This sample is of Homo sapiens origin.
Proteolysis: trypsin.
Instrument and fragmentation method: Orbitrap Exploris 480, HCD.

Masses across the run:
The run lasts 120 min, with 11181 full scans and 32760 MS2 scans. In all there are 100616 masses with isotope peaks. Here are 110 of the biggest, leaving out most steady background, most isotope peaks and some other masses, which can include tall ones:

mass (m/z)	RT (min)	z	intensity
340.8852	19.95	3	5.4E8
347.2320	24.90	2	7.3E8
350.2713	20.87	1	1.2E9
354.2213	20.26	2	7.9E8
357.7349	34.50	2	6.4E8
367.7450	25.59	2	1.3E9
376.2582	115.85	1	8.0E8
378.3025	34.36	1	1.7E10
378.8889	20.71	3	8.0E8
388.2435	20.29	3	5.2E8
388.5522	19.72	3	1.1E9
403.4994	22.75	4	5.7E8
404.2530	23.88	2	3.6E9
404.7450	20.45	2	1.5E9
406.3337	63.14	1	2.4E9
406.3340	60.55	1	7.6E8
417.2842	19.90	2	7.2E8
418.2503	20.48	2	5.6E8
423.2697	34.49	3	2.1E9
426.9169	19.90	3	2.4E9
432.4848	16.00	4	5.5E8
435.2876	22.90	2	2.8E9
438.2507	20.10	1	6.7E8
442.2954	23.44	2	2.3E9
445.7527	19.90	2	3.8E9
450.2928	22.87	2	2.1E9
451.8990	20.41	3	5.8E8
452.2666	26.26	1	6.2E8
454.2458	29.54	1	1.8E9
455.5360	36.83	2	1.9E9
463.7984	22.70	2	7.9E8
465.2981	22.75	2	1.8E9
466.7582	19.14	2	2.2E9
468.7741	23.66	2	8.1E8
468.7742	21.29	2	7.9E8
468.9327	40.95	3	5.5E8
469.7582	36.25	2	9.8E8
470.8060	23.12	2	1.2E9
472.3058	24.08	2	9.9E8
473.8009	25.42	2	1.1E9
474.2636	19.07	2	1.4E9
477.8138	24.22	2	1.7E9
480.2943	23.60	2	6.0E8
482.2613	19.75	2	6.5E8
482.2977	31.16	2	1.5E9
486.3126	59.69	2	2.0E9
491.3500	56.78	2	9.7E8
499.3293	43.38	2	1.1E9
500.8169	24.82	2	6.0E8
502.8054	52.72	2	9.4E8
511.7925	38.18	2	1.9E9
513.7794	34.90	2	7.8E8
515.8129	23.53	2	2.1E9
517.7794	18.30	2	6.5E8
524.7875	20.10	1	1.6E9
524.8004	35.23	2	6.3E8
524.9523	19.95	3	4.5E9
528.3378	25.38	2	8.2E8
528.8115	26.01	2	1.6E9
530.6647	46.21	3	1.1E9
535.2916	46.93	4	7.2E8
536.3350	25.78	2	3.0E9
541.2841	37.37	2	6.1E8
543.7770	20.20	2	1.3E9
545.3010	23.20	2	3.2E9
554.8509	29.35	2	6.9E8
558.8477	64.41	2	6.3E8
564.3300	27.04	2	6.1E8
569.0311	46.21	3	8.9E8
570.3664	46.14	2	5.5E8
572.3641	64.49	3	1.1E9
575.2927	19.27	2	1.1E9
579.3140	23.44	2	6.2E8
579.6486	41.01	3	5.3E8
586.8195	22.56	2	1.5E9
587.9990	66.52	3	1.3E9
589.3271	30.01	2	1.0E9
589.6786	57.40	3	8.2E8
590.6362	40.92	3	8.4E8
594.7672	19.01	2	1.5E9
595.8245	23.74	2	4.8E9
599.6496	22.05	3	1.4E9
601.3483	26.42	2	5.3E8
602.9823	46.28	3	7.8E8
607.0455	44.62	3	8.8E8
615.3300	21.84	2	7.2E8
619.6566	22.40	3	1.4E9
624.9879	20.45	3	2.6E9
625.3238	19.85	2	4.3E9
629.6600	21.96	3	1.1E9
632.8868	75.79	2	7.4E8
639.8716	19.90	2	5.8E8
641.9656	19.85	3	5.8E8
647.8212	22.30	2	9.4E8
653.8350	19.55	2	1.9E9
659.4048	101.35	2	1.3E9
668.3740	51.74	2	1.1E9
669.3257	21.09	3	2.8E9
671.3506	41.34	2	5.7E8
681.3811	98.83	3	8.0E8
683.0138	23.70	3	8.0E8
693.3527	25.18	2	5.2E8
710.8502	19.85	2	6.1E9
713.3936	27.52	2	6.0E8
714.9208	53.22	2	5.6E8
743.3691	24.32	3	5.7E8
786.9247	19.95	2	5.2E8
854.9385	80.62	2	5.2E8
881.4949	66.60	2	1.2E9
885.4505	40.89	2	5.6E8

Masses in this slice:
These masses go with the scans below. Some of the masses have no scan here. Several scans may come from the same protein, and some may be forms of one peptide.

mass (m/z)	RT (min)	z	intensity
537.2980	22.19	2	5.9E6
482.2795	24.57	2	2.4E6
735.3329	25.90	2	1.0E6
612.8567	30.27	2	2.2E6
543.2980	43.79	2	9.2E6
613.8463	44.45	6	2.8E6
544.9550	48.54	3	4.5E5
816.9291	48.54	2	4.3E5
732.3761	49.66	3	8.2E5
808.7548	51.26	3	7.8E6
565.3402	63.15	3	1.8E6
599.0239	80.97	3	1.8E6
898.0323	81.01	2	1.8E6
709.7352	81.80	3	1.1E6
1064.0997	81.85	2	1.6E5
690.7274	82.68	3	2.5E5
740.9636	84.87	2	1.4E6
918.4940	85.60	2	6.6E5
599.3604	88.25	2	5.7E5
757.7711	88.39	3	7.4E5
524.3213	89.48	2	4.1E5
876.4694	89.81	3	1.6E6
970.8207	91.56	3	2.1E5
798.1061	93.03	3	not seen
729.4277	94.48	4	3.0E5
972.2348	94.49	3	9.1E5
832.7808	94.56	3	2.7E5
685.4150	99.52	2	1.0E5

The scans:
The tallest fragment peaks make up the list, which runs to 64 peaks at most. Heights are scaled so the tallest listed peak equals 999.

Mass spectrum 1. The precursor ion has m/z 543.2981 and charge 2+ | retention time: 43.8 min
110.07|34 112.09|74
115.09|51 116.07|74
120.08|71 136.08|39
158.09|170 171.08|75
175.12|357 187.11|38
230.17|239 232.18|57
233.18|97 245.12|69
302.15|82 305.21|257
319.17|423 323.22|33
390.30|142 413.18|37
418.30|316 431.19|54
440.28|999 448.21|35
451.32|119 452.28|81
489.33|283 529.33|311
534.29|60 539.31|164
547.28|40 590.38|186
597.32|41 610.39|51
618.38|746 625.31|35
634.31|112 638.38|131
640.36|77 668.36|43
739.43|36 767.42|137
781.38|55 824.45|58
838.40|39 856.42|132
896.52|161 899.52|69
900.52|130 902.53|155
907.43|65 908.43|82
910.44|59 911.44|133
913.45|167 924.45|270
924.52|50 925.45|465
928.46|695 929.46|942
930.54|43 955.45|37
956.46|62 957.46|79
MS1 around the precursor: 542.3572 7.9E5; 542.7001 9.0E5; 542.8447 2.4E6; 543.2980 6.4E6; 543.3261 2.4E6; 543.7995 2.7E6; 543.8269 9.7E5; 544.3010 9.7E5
What each peak is: no ion series assigned
Likeliest peptide: no reliable match

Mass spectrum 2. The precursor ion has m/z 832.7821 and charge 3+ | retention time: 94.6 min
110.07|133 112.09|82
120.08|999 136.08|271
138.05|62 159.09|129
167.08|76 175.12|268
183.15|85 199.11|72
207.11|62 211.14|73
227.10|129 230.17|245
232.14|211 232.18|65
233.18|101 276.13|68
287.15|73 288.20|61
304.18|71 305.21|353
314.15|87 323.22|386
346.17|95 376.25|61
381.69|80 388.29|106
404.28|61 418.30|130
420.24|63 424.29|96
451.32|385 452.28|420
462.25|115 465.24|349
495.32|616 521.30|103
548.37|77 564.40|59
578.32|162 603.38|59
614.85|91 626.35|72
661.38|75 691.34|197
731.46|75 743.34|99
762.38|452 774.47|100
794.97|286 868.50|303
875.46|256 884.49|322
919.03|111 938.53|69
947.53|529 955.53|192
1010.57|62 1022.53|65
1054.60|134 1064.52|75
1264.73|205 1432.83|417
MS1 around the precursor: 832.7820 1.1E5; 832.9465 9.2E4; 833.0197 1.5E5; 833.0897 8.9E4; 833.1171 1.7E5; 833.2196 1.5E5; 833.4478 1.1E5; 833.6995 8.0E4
What each peak is: {"y1": 175.12, "y2": 288.20, "y8": 884.49, "y9": 955.53, "y10": 1054.60, "y12": 1264.73, "y14": 1432.83, "y15^2+": 794.97, "y16^2+": 868.50, "y17^2+": 919.03, "y18^2+": 947.53, "b1": 452.28, "b6": 1064.52, "y18-H2O^2+": 938.53, "b4-H2O": 743.34, "a1": 424.29, "int PL-CO": 183.15, "int PL": 211.14, "int FR": 304.18, "int GTFR": 462.25, "Imm-R-NH3": 112.09, "Imm-F": 120.08, "whole tag": 305.21}
Likeliest peptide: [+304.2071]-FC[+47.9847]GTFRPAPLVAPGNQVTLR
Assignment confidence: 0.90
Protein: Procollagen C-endopeptidase enhancer 1 (PCOLCE, Q15113)

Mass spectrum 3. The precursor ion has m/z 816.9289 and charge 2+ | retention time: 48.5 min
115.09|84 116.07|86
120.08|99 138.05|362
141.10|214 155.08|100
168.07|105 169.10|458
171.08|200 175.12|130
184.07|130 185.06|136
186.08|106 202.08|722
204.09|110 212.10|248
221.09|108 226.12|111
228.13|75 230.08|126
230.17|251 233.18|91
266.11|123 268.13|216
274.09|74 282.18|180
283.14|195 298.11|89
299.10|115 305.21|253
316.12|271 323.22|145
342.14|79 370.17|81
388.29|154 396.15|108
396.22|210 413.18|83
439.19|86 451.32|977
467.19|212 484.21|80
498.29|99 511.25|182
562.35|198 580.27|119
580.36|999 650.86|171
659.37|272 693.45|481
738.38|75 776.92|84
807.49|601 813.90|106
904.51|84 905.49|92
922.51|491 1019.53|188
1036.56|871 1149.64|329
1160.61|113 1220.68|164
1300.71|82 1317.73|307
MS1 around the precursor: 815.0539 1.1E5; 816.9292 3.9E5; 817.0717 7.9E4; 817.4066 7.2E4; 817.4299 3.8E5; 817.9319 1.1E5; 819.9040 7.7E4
What each peak is: {"y1": 451.32, "y2": 580.36, "y3": 693.45, "y4": 807.49, "y5": 922.51, "y6": 1036.56, "y7": 1149.64, "y8": 1220.68, "y9": 1317.73, "y9^2+": 659.37, "b2": 202.08, "b3": 316.12, "b4": 413.18, "b5": 484.21, "y2-H2O": 562.35, "y5-H2O": 904.51, "y5-NH3": 905.49, "y6-NH3": 1019.53, "y9-NH3": 1300.71, "y9-NH3^2+": 650.86, "b2-H2O": 184.07, "b2-NH3": 185.06, "b3-H2O": 298.11, "b3-NH3": 299.10, "b4-NH3": 396.15, "b5-NH3": 467.19, "b6-NH3": 580.27, "int PA-CO": 141.10, "int PA": 169.10, "int NP": 212.10, "int LN": 228.13, "int ND": 230.08, "int PAL": 282.18, "int NPA": 283.14, "int SNPA": 370.17, "int NPAL": 396.22, "int PALND": 511.25, "whole tag": 305.21}
Likeliest peptide: NSNPALNDNLEK[+304.2071]
Assignment confidence: 0.99
Protein: Chloride intracellular channel protein 1 (CLIC1, O00299)

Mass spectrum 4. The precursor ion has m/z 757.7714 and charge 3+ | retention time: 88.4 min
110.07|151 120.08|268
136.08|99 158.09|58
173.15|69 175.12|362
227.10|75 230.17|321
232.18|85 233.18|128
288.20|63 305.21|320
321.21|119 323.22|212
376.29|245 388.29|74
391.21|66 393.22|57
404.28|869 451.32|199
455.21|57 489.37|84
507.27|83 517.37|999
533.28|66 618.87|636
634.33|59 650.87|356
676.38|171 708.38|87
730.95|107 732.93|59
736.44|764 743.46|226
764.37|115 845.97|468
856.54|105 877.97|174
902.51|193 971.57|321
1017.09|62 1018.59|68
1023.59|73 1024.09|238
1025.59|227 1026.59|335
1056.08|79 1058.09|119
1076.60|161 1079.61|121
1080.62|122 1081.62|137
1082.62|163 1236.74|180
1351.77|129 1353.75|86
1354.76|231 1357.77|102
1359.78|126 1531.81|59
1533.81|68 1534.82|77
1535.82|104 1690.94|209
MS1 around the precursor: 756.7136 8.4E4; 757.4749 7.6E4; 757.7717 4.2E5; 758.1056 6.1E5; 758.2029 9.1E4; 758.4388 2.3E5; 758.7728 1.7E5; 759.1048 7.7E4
What each peak is: {"y1": 175.12, "y3": 393.22, "y9^2+": 650.87, "y10^2+": 708.38, "y13^2+": 877.97, "b1": 404.28, "b2": 517.37, "b4": 743.46, "b5": 856.54, "b6": 971.57, "b8^2+": 730.95, "y1-NH3": 158.09, "y5-CH4SO": 533.28, "y6-CH4SO": 634.33, "y9-CH4SO": 1236.74, "y9-CH4SO^2+": 618.87, "y10-CH4SO": 1351.77, "y10-CH4SO^2+": 676.38, "y13-CH4SO": 1690.94, "y13-CH4SO^2+": 845.97, "a1": 376.29, "a2": 489.37, "precursor-CH4SO^3+": 736.44, "int PELN[+0.9840]": 455.21, "Imm-F": 120.08, "whole tag": 305.21}
Likeliest peptide: [+304.2071]-VIPELN[+0.9840]GK[+304.2071]LTGM[+15.9949]AFR
Assignment confidence: 0.99
Protein: Glyceraldehyde-3-phosphate dehydrogenase (GAPDH, P04406)

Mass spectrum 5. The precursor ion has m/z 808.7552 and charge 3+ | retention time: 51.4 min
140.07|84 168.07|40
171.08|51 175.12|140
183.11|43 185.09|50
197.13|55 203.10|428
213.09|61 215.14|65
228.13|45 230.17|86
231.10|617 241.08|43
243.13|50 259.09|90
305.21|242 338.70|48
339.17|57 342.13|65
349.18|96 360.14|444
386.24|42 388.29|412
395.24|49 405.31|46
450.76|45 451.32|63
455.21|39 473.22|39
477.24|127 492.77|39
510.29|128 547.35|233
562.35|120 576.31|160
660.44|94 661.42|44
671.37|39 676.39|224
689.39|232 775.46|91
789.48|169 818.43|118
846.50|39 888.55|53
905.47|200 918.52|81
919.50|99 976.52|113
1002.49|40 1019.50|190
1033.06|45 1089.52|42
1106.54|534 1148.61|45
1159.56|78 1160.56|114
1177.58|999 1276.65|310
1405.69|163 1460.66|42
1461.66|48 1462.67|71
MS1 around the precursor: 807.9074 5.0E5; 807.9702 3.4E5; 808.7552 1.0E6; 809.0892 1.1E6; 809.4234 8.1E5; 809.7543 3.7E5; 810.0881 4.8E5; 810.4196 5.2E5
What each peak is: {"y1": 175.12, "y3": 349.18, "y4": 477.24, "y5": 576.31, "y6": 689.39, "y7": 818.43, "y8": 905.47, "y9": 1019.50, "y10": 1106.54, "y11": 1177.58, "y12": 1276.65, "y13": 1405.69, "y14^2+": 919.50, "y15^2+": 976.52, "y16^2+": 1033.06, "b2": 231.10, "b3": 360.14, "b4": 473.22, "b6^2+": 510.29, "b7": 1148.61, "y9-NH3": 1002.49, "y10-NH3": 1089.52, "y11-H2O": 1159.56, "y11-NH3": 1160.56, "b2-H2O": 213.09, "b3-H2O": 342.13, "b4-H2O": 455.21, "a2": 203.10, "int EL-CO": 215.14, "int LN": 228.13, "int EE-H2O": 241.08, "int EL": 243.13, "int EE": 259.09, "int NK[+304.2071]": 547.35, "int K[+304.2071]E": 562.35, "int LNK[+304.2071]": 660.44, "int K[+304.2071]EV": 661.42, "int NK[+304.2071]E": 676.39, "int NK[+304.2071]EV": 775.46, "int ELNK[+304.2071]": 789.48, "whole tag": 305.21}
Likeliest peptide: TEELNK[+304.2071]EVASNSELVQSSR
Assignment confidence: 0.99
Protein: Keratin, type I cytoskeletal 16 (KRT16, P08779) (or a close relative), a common contaminant

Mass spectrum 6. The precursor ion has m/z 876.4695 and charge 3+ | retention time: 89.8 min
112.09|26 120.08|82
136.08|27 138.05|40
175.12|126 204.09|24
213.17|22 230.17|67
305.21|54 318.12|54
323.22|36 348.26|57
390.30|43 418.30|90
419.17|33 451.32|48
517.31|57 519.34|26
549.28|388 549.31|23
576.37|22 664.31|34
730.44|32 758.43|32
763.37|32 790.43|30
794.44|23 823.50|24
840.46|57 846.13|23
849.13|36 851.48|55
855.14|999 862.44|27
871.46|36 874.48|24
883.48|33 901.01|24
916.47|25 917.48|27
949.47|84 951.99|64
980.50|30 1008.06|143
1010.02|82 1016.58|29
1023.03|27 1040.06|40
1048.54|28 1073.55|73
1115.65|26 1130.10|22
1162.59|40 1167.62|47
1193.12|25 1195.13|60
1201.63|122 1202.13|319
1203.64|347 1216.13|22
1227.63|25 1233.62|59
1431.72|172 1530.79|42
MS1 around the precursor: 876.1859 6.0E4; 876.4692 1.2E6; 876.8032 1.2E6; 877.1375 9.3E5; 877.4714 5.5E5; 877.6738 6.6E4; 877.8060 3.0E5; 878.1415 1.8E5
What each peak is: {"y1": 175.12, "y4": 549.28, "y5": 664.31, "y6": 763.37, "y7": 862.44, "y8": 949.47, "y9": 1048.54, "y10": 1162.59, "y11": 1233.62, "y13": 1431.72, "y14": 1530.79, "y16^2+": 917.48, "b1": 418.30, "b2": 519.34, "b3": 576.37, "b5": 794.44, "b7^2+": 549.31, "b12^2+": 790.43, "b14^2+": 883.48, "b17^2+": 1040.06, "y2-NH3": 318.12, "y3-NH3": 419.17, "b5-CH4SO": 730.44, "b14-H2O^2+": 874.48, "a1": 390.30, "precursor-CH4SO^3+": 855.14, "Imm-R-NH3": 112.09, "Imm-F": 120.08, "whole tag": 305.21}
Likeliest peptide: [+304.2071]-LTGM[+15.9949]AFRVPTANVSVVDLTC[+57.0215]R
Assignment confidence: 0.99
Protein: Glyceraldehyde-3-phosphate dehydrogenase (GAPDH, P04406)

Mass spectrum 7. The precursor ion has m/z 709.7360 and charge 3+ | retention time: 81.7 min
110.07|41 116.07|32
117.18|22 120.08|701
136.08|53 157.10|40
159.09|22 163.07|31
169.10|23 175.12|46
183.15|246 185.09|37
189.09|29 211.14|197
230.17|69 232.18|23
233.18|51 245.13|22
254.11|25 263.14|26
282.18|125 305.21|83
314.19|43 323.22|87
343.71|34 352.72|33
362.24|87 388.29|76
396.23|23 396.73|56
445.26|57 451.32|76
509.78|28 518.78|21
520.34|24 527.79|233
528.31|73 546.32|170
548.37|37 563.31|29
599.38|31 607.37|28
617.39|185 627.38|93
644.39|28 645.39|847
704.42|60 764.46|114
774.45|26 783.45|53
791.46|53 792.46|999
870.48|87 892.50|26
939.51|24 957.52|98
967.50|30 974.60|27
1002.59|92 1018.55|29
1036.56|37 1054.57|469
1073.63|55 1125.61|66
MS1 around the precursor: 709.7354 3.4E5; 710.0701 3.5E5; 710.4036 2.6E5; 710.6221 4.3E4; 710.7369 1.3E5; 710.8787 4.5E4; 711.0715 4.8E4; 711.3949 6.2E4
What each peak is: {"y2": 163.07, "y5": 783.45, "y6": 870.48, "y7": 957.52, "y8": 1054.57, "y8^2+": 527.79, "y9": 1125.61, "y9^2+": 563.31, "b1": 362.24, "b3": 546.32, "b4": 645.39, "b5": 792.46, "b7": 1002.59, "b8": 1073.63, "y7-H2O": 939.51, "y8-H2O": 1036.56, "y8-H2O^2+": 518.78, "b3-H2O": 528.31, "b4-H2O": 627.38, "b5-H2O": 774.45, "a4": 617.39, "a5": 764.46, "a7": 974.60, "int PS-CO": 157.10, "int AP": 169.10, "int PL-CO": 183.15, "int PS": 185.09, "int ST": 189.09, "int PL": 211.14, "int FP": 245.13, "int PLA": 282.18, "int SK[+304.2071]": 520.34, "int SSK[+304.2071]": 607.37, "int PSSK[+304.2071]": 704.42, "int PSSK[+304.2071]S": 791.46, "int PSSK[+304.2071]ST": 892.50, "Imm-F": 120.08, "whole tag": 305.21}
Likeliest peptide: [+304.2071]-GPSVFPLAPSSK[+304.2071]STSG
Assignment confidence: 0.99
Protein: Immunoglobulin gamma-1 heavy chain (P0DOX5) (or a close relative)

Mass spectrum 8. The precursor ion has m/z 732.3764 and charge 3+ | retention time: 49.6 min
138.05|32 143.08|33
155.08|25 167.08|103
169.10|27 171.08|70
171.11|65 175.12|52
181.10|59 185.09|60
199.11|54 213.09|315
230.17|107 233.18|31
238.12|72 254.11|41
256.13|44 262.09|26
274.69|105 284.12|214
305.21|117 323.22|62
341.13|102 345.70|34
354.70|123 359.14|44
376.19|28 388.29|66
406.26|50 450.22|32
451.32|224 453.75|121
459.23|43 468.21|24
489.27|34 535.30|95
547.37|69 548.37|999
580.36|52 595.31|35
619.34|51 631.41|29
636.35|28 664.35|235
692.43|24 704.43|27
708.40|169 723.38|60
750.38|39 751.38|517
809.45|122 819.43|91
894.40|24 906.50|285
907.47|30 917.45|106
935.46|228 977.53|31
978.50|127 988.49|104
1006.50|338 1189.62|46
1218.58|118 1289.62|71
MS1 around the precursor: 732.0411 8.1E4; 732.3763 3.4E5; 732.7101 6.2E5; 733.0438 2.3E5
What each peak is: {"y1": 451.32, "y2": 548.37, "y2^2+": 274.69, "y3": 708.40, "y3^2+": 354.70, "y4": 809.45, "y5": 906.50, "y5^2+": 453.75, "y6": 977.53, "y6^2+": 489.27, "y8": 1189.62, "y8^2+": 595.31, "b1": 406.26, "b2": 535.30, "b3": 664.35, "b4": 751.38, "b6": 935.46, "b7": 1006.50, "b9": 1218.58, "b10": 1289.62, "b6-H2O": 917.45, "b7-H2O": 988.49, "a3": 636.35, "a4": 723.38, "a6": 907.47, "a7": 978.50, "int SP-H2O": 167.08, "int AP": 169.10, "int PT-CO": 171.11, "int PT-H2O": 181.10, "int SP": 185.09, "int PT": 199.11, "int PD": 213.09, "int PSA-H2O": 238.12, "int PSA": 256.13, "int TC[+57.0215]": 262.09, "int APD": 284.12, "int PTC[+57.0215]-H2O": 341.13, "int PTC[+57.0215]": 359.14, "int PSAPD": 468.21, "whole tag": 305.21}
Likeliest peptide: [+304.2071]-TEESPSAPDAPTC[+57.0215]PK[+304.2071]
Assignment confidence: 0.99
Protein: Procollagen C-endopeptidase enhancer 1 (PCOLCE, Q15113)

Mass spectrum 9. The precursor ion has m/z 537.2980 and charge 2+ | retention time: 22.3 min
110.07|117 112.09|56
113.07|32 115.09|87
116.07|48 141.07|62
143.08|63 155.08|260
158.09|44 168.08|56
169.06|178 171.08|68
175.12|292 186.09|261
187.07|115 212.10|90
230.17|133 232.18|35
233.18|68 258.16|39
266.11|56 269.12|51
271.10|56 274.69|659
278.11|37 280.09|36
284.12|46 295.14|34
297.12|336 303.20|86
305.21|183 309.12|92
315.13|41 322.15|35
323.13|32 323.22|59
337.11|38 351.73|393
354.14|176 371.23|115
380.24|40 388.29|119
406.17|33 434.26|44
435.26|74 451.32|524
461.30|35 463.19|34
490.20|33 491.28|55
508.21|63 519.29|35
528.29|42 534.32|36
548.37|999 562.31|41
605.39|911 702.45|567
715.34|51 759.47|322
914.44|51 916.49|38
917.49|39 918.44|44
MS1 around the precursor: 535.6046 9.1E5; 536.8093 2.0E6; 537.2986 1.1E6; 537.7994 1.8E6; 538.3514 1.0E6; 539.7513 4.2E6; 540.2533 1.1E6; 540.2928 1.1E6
What each peak is: {"y1": 451.32, "y2": 548.37, "y3": 605.39, "y4": 702.45, "y4^2+": 351.73, "y5": 759.47, "y5^2+": 380.24, "b2": 187.07, "b3": 315.13, "b2-H2O": 169.06, "b3-H2O": 297.12, "b4-H2O": 354.14, "b6-H2O": 508.21, "precursor-H2O^2+": 528.29, "int GP": 155.08, "int GQ-CO": 158.09, "int GQ": 186.09, "int GPG": 212.10, "whole tag": 305.21}
Likeliest peptide: EGQGPGPK[+304.2071]
Assignment confidence: 0.99
Protein: Procollagen C-endopeptidase enhancer 1 (PCOLCE, Q15113)

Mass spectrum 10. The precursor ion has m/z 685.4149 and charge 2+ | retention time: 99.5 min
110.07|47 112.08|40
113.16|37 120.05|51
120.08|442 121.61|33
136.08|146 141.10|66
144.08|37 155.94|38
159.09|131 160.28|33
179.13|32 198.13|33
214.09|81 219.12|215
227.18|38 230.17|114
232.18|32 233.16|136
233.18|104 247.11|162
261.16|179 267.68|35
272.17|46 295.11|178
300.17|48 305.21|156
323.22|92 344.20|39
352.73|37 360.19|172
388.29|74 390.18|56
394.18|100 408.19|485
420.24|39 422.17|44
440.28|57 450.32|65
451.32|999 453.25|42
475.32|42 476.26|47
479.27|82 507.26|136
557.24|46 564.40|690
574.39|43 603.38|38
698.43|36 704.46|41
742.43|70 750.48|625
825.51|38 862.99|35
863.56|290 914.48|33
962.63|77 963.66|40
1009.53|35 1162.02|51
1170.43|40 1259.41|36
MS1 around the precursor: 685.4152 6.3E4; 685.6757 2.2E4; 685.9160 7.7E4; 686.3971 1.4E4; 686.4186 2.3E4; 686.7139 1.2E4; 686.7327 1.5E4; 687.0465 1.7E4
What each peak is: {"y1": 451.32, "y2": 564.40, "y3": 750.48, "y4": 863.56, "y5": 962.63, "b2": 261.16, "b3": 408.19, "b4": 507.26, "b3-CH4SO": 344.20, "b3-H2O": 390.18, "b6-CH4SO": 742.43, "a2": 233.16, "a4": 479.27, "int M[+15.9949]V-CO": 219.12, "int M[+15.9949]V": 247.11, "int LW-CO": 272.17, "int FM[+15.9949]": 295.11, "int LW": 300.17, "int M[+15.9949]VL": 360.19, "int FM[+15.9949]V": 394.18, "Imm-F": 120.08, "Imm-W": 159.09, "whole tag": 305.21}
Likeliest peptide: LFM[+15.9949]VLWLK[+304.2071]
Assignment confidence: 0.99
Protein: Chloride intracellular channel protein 1 (CLIC1, O00299)

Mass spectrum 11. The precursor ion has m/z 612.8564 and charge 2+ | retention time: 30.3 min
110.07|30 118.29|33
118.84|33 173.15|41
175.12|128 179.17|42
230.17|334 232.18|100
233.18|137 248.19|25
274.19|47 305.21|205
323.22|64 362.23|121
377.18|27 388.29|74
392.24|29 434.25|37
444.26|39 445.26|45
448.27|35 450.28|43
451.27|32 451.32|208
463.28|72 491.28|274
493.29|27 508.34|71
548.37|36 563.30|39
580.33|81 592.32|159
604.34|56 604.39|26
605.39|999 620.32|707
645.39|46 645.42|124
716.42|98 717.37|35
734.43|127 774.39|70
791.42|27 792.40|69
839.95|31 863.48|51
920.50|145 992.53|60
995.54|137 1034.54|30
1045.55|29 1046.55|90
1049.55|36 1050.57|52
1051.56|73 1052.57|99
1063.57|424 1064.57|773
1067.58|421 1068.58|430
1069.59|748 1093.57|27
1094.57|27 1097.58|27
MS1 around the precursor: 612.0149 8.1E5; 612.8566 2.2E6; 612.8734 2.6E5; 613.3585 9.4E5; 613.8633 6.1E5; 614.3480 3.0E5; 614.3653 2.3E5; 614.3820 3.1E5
What each peak is: no ion series assigned
Likeliest peptide: no confident match

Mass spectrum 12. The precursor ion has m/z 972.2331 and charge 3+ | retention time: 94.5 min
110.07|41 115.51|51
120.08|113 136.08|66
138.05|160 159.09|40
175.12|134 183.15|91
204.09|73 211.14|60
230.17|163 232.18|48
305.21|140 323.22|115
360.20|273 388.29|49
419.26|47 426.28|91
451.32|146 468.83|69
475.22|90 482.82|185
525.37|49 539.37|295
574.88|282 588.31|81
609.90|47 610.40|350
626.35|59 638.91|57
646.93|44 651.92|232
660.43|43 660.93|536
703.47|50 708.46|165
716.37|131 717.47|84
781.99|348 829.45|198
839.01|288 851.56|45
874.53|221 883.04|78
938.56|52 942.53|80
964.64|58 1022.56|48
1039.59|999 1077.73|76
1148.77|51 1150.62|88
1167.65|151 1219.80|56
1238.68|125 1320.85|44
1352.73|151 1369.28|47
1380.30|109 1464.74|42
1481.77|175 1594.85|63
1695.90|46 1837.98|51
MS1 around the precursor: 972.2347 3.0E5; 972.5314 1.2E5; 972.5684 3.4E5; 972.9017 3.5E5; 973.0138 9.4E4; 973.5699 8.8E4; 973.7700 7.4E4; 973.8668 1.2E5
What each peak is: {"y1": 175.12, "y3": 360.20, "y4": 475.22, "y5": 588.31, "y6": 716.37, "y7": 829.45, "y8": 942.53, "y9": 1039.59, "y10": 1167.65, "y11": 1238.68, "y12": 1352.73, "y13": 1481.77, "y14": 1594.85, "y15": 1695.90, "y17": 1837.98, "b1": 419.26, "b2": 851.56, "b2^2+": 426.28, "b3": 964.64, "b3^2+": 482.82, "b4": 1077.73, "b4^2+": 539.37, "b5": 1148.77, "b5^2+": 574.88, "b6": 1219.80, "b6^2+": 610.40, "b7": 1320.85, "b7^2+": 660.93, "b8^2+": 717.47, "b9^2+": 781.99, "b10^2+": 839.01, "b11^2+": 874.53, "b12^2+": 938.56, "y9-NH3": 1022.56, "y10-NH3": 1150.62, "y13-NH3": 1464.74, "b7-H2O^2+": 651.92, "b8-H2O^2+": 708.46, "int PI-CO": 183.15, "int PI": 211.14, "whole tag": 305.21}
Likeliest peptide: [+304.2071]-NK[+304.2071]IIAATIENAQPILQIDNAR
Assignment confidence: 0.99
Protein: Keratin, type I cytoskeletal 16 (KRT16, P08779) (or a close relative), a common contaminant

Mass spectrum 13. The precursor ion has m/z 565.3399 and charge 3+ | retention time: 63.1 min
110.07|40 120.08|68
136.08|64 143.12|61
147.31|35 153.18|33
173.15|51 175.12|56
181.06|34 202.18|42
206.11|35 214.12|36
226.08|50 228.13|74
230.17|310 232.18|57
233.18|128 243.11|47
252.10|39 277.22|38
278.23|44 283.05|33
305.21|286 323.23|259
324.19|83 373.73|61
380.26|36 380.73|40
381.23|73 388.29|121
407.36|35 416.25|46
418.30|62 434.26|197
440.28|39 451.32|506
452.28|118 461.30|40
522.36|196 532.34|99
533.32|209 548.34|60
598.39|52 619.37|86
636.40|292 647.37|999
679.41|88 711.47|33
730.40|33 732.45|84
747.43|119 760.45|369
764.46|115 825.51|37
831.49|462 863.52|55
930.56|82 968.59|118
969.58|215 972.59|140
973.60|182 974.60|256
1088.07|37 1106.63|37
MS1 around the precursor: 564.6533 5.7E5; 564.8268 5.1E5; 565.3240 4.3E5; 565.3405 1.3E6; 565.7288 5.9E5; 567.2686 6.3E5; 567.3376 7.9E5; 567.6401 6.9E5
What each peak is: {"y1": 451.32, "y2": 522.36, "y3": 636.40, "y4": 764.46, "y5": 863.52, "b1": 434.26, "b2": 533.32, "b3": 647.37, "b4": 760.45, "b5": 831.49, "b6": 930.56, "y4-NH3": 747.43, "a3": 619.37, "a4": 732.45, "int VN": 214.12, "int NL": 228.13, "int QN": 243.11, "whole tag": 305.21}
Likeliest peptide: [+304.2071]-EVNLAVQNAK[+304.2071]
Assignment confidence: 0.99
Protein: 4-trimethylaminobutyraldehyde dehydrogenase (ALDH9A1, P49189)

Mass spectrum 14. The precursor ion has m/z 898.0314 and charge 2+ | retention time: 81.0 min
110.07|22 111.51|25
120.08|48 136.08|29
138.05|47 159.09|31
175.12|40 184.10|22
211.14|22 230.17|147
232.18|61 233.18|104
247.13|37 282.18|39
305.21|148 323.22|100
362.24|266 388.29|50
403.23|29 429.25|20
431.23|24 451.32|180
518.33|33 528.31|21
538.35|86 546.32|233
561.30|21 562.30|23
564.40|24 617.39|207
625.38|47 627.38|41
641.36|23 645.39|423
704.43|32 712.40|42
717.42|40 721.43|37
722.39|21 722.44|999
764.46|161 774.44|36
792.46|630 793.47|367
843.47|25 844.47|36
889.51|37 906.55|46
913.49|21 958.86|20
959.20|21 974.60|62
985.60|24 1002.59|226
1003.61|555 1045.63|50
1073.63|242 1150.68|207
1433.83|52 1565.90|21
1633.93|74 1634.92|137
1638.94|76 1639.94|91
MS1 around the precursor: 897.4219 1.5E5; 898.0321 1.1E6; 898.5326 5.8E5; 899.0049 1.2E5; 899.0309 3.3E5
Compared with scan 7, the neutral mass is about 332.14 Da lighter. The peaks in common include scan 7's b1, b3, b4, b5, b7 and b8. Moved by the same mass: scan 7's y5 to 451.32 (y1 here), y6 to 538.35 (y2 here), y7 to 625.38 (y3 here), y8 to 722.44 (y4 here), y9 to 793.47 (y5 here).
What each peak is: {"y1": 451.32, "y2": 538.35, "y3": 625.38, "y4": 722.44, "y5": 793.47, "y6": 906.55, "y7": 1003.61, "y8": 1150.68, "y11": 1433.83, "y11^2+": 717.42, "b1": 362.24, "b3": 546.32, "b4": 645.39, "b5": 792.46, "b6": 889.51, "b7": 1002.59, "b8": 1073.63, "y4-H2O": 704.43, "y7-H2O": 985.60, "b3-H2O": 528.31, "b4-H2O": 627.38, "b5-H2O": 774.44, "a3": 518.33, "a4": 617.39, "a5": 764.46, "a7": 974.60, "a8": 1045.63, "int PL": 211.14, "int PLA": 282.18, "int FPLA": 429.25, "int PSVF": 431.23, "int PSVFPL": 641.36, "Imm-F": 120.08, "whole tag": 305.21}
Likeliest peptide: [+304.2071]-GPSVFPLAPSSK[+304.2071]
Assignment confidence: 0.99
Protein: Immunoglobulin gamma-1 heavy chain (P0DOX5) (or a close relative)

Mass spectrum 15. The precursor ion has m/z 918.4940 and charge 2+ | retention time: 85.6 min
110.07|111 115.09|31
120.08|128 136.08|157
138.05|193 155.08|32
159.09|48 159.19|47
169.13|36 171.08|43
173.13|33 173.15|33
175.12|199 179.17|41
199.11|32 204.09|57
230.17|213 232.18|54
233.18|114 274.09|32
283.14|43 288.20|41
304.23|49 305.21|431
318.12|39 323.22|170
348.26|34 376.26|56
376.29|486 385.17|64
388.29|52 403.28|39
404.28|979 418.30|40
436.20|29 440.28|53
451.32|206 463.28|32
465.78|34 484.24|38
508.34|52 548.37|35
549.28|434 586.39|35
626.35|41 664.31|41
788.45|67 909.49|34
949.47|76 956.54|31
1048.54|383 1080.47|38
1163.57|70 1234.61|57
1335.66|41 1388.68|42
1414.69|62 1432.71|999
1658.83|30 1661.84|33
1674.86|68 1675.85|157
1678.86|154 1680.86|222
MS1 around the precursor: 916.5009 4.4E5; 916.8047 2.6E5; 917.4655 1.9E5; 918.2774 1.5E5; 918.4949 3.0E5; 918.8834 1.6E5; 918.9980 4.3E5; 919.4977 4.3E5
Relative to scan 6, this peptide measures about 791.41 Da lighter. The peaks in common include scan 6's y1, y4, y5, y8 and y9.
What each peak is: {"y1": 175.12, "y3": 436.20, "y4": 549.28, "y5": 664.31, "y8": 949.47, "y9": 1048.54, "y10": 1163.57, "y11": 1234.61, "y12": 1335.66, "y13": 1432.71, "b1": 404.28, "b5": 788.45, "y2-NH3": 318.12, "y13-H2O": 1414.69, "b7-H2O": 956.54, "a1": 376.29, "precursor-H2O^2+": 909.49, "int PT": 199.11, "int PTAN[+0.9840]": 385.17, "int PTAN[+0.9840]V": 484.24, "whole tag": 305.21}
Likeliest peptide: [+304.2071]-VPTAN[+0.9840]VSVVDLTC[+57.0215]R
Assignment confidence: 0.99
Protein: Glyceraldehyde-3-phosphate dehydrogenase (GAPDH, P04406)

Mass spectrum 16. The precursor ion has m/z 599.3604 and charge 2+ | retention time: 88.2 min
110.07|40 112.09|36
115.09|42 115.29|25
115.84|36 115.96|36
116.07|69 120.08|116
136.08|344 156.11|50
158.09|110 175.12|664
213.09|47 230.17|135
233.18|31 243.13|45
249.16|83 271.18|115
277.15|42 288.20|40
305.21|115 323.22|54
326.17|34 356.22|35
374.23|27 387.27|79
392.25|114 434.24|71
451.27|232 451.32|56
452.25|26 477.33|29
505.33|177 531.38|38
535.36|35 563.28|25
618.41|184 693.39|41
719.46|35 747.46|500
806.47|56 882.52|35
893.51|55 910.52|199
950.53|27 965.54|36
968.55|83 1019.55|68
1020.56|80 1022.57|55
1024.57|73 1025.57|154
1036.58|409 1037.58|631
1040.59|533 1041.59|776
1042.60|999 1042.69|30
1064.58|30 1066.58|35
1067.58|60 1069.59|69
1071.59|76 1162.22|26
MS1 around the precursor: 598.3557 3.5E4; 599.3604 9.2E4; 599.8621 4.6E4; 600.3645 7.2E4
What each peak is: {"y1": 175.12, "y2": 288.20, "y3": 451.27, "y5": 693.39, "y6": 806.47, "b1": 392.25, "b2": 505.33, "b3": 618.41, "b4": 747.46, "b5": 910.52, "y1-NH3": 158.09, "y2-NH3": 271.18, "y3-NH3": 434.24, "y4-NH3": 563.28, "a2": 477.33, "a4": 719.46, "a5": 882.52, "int ILE": 356.22, "Imm-R-NH3": 112.09, "Imm-Y": 136.08, "whole tag": 305.21}
Likeliest peptide: [+304.2071]-SILEYLR
Assignment confidence: 0.99
Protein: Leucine-rich repeat-containing protein 47 (LRRC47, Q8N1G4)

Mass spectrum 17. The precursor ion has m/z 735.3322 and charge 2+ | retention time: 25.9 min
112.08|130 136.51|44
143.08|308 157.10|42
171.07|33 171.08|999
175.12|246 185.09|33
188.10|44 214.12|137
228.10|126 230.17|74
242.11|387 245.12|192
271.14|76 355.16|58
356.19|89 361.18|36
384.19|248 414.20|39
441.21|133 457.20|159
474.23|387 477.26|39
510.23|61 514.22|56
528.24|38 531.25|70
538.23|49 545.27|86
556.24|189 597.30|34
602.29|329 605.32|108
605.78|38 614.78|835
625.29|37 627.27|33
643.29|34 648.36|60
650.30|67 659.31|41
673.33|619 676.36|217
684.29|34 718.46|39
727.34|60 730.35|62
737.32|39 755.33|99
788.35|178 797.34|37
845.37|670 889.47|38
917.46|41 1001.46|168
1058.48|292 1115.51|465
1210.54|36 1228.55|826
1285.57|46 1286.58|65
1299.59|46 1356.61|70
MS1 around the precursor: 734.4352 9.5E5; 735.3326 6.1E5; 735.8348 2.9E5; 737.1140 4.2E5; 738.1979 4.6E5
What each peak is: no ion series assigned
Likeliest peptide: no peptide assigned

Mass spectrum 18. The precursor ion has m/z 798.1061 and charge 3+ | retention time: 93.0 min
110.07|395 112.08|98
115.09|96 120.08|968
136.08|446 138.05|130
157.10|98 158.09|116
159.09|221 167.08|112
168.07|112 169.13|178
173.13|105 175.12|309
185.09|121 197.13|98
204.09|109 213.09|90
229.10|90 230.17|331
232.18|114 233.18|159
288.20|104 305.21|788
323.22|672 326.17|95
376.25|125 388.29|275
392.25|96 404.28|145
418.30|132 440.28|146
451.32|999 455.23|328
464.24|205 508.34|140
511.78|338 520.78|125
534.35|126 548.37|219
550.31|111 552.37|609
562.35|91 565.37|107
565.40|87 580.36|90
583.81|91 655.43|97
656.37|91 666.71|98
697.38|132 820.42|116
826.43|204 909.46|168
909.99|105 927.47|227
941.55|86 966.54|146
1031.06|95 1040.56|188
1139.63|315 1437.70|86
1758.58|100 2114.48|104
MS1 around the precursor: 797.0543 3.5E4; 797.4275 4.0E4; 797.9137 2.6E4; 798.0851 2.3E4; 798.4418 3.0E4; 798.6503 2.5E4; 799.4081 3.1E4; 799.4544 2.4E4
What each peak is: {"y1": 451.32, "y2": 552.37, "y6": 966.54, "b1": 392.25, "b3": 550.31, "b4": 697.38, "b5": 826.43, "b6": 927.47, "b7": 1040.56, "b8": 1139.63, "b6-H2O": 909.46, "Imm-F": 120.08, "whole tag": 305.21}
Likeliest peptide: [+304.2071]-STGFETLVVTSEDGITK[+304.2071]
Assignment confidence: 0.99
Protein: Enoyl-CoA delta isomerase 2 (ECI2, O75521)

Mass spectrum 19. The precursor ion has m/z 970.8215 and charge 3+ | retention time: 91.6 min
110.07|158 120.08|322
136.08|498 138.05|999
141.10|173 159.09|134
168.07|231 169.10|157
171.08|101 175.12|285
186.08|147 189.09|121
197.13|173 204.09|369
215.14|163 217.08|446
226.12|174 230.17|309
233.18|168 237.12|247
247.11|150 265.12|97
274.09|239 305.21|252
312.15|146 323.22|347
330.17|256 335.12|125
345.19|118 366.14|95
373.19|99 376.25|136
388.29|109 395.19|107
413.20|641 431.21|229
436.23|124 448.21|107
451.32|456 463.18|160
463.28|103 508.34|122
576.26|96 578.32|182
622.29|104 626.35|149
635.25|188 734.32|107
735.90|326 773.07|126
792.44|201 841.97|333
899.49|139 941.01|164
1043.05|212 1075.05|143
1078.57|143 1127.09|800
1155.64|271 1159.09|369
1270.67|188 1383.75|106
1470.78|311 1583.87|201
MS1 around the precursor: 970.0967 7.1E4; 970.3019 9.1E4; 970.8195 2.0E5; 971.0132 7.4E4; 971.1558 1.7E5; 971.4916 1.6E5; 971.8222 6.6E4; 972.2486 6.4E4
What each peak is: {"y1": 175.12, "y3": 436.23, "y5": 622.29, "y7": 1155.64, "y7^2+": 578.32, "y8": 1270.67, "y9": 1383.75, "y10": 1470.78, "y10^2+": 735.90, "y11": 1583.87, "y11^2+": 792.44, "y12^2+": 841.97, "y13^2+": 899.49, "y16^2+": 1075.05, "y18^2+": 1159.09, "b2": 217.08, "b3": 330.17, "b4": 431.21, "y16-CH4SO^2+": 1043.05, "y18-CH4SO^2+": 1127.09, "b3-H2O": 312.15, "b4-H2O": 413.20, "b5-H2O": 576.26, "a2": 189.09, "int PA-CO": 141.10, "int PA": 169.10, "int IT-H2O": 197.13, "int IT": 215.14, "int PAG": 226.12, "int TY-CO": 237.12, "int TY-H2O": 247.11, "int TY": 265.12, "int PAGF": 373.19, "int PAGFM[+15.9949]D": 635.25, "Imm-F": 120.08, "Imm-Y": 136.08, "whole tag": 305.21}
Likeliest peptide: TDITYPAGFM[+15.9949]DVISIDK[+304.2071]TGENFR
Assignment confidence: 0.95
Protein: Small ribosomal subunit protein eS4, X isoform (RPS4X, P62701)

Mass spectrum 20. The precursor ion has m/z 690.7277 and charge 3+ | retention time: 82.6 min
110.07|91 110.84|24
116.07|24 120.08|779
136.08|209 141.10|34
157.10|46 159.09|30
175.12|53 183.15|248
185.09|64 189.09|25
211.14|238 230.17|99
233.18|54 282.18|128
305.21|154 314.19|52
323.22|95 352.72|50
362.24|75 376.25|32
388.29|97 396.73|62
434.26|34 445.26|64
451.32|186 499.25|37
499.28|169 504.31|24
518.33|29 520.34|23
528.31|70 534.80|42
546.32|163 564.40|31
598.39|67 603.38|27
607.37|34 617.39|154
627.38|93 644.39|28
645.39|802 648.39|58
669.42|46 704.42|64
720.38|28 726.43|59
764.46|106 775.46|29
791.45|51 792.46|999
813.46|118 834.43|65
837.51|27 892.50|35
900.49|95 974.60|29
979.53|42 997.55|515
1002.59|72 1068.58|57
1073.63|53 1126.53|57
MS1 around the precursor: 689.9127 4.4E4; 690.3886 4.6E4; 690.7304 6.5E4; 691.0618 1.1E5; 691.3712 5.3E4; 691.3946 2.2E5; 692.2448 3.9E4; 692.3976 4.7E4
Compared with scan 7, this peptide measures about 57.02 Da lighter. Shared peaks include scan 7's b1, b3, b4, b5, b7 and b8. Moved by the same mass, divided by the ion's charge: scan 7's y5 to 726.43 (y4 here), y6 to 813.46 (y5 here), y7 to 900.49 (y6 here), y8 to 997.55 (y7 here), y8^2+ to 499.28 (y7^2+ here).
What each peak is: {"y4": 726.43, "y5": 813.46, "y6": 900.49, "y7": 997.55, "y7^2+": 499.28, "y8": 1068.58, "y8^2+": 534.80, "b1": 362.24, "b3": 546.32, "b4": 645.39, "b5": 792.46, "b7": 1002.59, "b8": 1073.63, "y2-H2O": 189.09, "y7-H2O": 979.53, "b3-H2O": 528.31, "b4-H2O": 627.38, "a3": 518.33, "a4": 617.39, "a5": 764.46, "a7": 974.60, "int PS-CO": 157.10, "int PL-CO": 183.15, "int PS": 185.09, "int PL": 211.14, "int PLA": 282.18, "int SK[+304.2071]": 520.34, "int SSK[+304.2071]": 607.37, "int PSSK[+304.2071]": 704.42, "int PSSK[+304.2071]S": 791.45, "int PSSK[+304.2071]ST": 892.50, "Imm-F": 120.08, "whole tag": 305.21}
Likeliest peptide: [+304.2071]-GPSVFPLAPSSK[+304.2071]STS
Assignment confidence: 0.99
Protein: Immunoglobulin gamma-1 heavy chain (P0DOX5) (or a close relative)

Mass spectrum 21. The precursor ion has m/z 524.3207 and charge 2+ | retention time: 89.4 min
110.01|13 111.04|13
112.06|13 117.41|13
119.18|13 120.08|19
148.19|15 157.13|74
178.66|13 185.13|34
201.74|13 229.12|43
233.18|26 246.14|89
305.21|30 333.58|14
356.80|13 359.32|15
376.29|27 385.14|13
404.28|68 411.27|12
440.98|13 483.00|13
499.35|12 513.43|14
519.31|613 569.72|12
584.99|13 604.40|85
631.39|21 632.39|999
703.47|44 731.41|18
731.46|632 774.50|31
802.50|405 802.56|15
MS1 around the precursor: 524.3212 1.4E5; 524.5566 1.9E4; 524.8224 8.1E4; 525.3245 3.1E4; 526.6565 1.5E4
What each peak is: {"y2": 246.14, "b1": 404.28, "b2": 519.31, "b3": 632.39, "b4": 731.46, "b5": 802.50, "y2-NH3": 229.12, "a1": 376.29, "a3": 604.40, "a4": 703.47, "a5": 774.50, "int AI-CO": 157.13, "int AI": 185.13, "whole tag": 305.21}
Likeliest peptide: [+304.2071]-VDIVAIN
Assignment confidence: 0.95
Protein: Glyceraldehyde-3-phosphate dehydrogenase (GAPDH, P04406)

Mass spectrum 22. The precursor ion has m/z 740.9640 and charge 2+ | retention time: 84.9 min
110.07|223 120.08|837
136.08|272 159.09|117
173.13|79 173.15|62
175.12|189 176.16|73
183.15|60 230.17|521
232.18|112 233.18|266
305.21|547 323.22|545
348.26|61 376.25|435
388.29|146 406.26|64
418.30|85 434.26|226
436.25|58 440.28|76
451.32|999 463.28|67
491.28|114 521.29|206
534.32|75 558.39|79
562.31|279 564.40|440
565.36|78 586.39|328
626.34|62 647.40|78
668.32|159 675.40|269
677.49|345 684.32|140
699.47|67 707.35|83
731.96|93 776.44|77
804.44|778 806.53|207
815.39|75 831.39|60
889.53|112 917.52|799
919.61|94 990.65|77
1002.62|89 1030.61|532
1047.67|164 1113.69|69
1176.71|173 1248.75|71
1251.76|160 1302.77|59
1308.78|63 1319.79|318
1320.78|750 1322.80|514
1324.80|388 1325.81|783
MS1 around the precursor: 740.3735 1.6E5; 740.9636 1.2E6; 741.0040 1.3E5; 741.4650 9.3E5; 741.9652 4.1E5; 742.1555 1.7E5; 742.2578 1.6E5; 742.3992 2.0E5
What each peak is: {"y1": 451.32, "y2": 564.40, "y3": 677.49, "y4": 806.53, "y5": 919.61, "y6": 1047.67, "b1": 434.26, "b2": 562.31, "b3": 675.40, "b4": 804.44, "b5": 917.52, "b6": 1030.61, "a1": 406.26, "a2": 534.32, "a3": 647.40, "a4": 776.44, "a5": 889.53, "a6": 1002.62, "precursor-H2O^2+": 731.96, "whole tag": 305.21}
Likeliest peptide: [+304.2071]-EQLELLK[+304.2071]
Assignment confidence: 0.99
Protein: SUN domain-containing protein 3 (SUN3, Q8TAQ9)

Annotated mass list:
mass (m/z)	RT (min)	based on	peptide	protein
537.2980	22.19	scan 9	EGQGPGPK[+304.2071]	PCOLCE
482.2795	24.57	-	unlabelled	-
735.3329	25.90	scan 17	unlabelled	-
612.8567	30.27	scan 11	unlabelled	-
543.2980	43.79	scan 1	unlabelled	-
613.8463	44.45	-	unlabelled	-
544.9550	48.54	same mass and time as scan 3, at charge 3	NSNPALNDNLEK[+304.2071]	CLIC1
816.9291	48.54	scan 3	NSNPALNDNLEK[+304.2071]	CLIC1
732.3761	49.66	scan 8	[+304.2071]-TEESPSAPDAPTC[+57.0215]PK[+304.2071]	PCOLCE
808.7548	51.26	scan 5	TEELNK[+304.2071]EVASNSELVQSSR	KRT16 (or a close relative), a contaminant
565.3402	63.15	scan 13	[+304.2071]-EVNLAVQNAK[+304.2071]	ALDH9A1
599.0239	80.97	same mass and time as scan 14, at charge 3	[+304.2071]-GPSVFPLAPSSK[+304.2071]	Immunoglobulin gamma-1 heavy chain (P0DOX5) (or a close relative)
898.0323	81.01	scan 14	[+304.2071]-GPSVFPLAPSSK[+304.2071]	Immunoglobulin gamma-1 heavy chain (P0DOX5) (or a close relative)
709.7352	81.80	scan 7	[+304.2071]-GPSVFPLAPSSK[+304.2071]STSG	Immunoglobulin gamma-1 heavy chain (P0DOX5) (or a close relative)
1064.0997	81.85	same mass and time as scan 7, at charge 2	[+304.2071]-GPSVFPLAPSSK[+304.2071]STSG	Immunoglobulin gamma-1 heavy chain (P0DOX5) (or a close relative)
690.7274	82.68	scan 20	[+304.2071]-GPSVFPLAPSSK[+304.2071]STS	Immunoglobulin gamma-1 heavy chain (P0DOX5) (or a close relative)
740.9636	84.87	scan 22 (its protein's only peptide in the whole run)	[+304.2071]-EQLELLK[+304.2071]	SUN3 (rests on one peptide)
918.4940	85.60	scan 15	[+304.2071]-VPTAN[+0.9840]VSVVDLTC[+57.0215]R	GAPDH
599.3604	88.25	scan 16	[+304.2071]-SILEYLR	LRRC47
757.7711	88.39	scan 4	[+304.2071]-VIPELN[+0.9840]GK[+304.2071]LTGM[+15.9949]AFR	GAPDH
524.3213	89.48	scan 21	[+304.2071]-VDIVAIN	GAPDH
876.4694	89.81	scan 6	[+304.2071]-LTGM[+15.9949]AFRVPTANVSVVDLTC[+57.0215]R	GAPDH
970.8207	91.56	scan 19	TDITYPAGFM[+15.9949]DVISIDK[+304.2071]TGENFR	RPS4X
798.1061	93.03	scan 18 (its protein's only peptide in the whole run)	[+304.2071]-STGFETLVVTSEDGITK[+304.2071]	ECI2 (rests on one peptide)
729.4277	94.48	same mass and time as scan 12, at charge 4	[+304.2071]-NK[+304.2071]IIAATIENAQPILQIDNAR	KRT16 (or a close relative), a contaminant
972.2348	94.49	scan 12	[+304.2071]-NK[+304.2071]IIAATIENAQPILQIDNAR	KRT16 (or a close relative), a contaminant
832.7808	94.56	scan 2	[+304.2071]-FC[+47.9847]GTFRPAPLVAPGNQVTLR	PCOLCE
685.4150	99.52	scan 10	LFM[+15.9949]VLWLK[+304.2071]	CLIC1

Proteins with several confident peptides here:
- Scans 2, 8 and 9: 3 peptides of Procollagen C-endopeptidase enhancer 1 (PCOLCE, Q15113). These scans cover residues 111-130, 280-287 and 306-320 of its 449 residues.
- Scans 3 and 10: 2 peptides of Chloride intracellular channel protein 1 (CLIC1, O00299). These scans cover residues 30-37 and 120-131 of its 241 residues.
- Scans 4, 6, 15 and 21: 4 peptides of Glyceraldehyde-3-phosphate dehydrogenase (GAPDH, P04406). These scans cover residues 28-34 and 220-248 of its 335 residues.
- Scans 5 and 12: 2 peptides of Keratin, type I cytoskeletal 16 (KRT16, P08779), a common contaminant. These scans cover residues 176-196 and 312-330 of its 473 residues.
- Scans 7, 14 and 20: 3 peptides of Immunoglobulin gamma-1 heavy chain (P0DOX5). These scans cover residues 124-139 of its 449 residues. Each could also come from a close relative.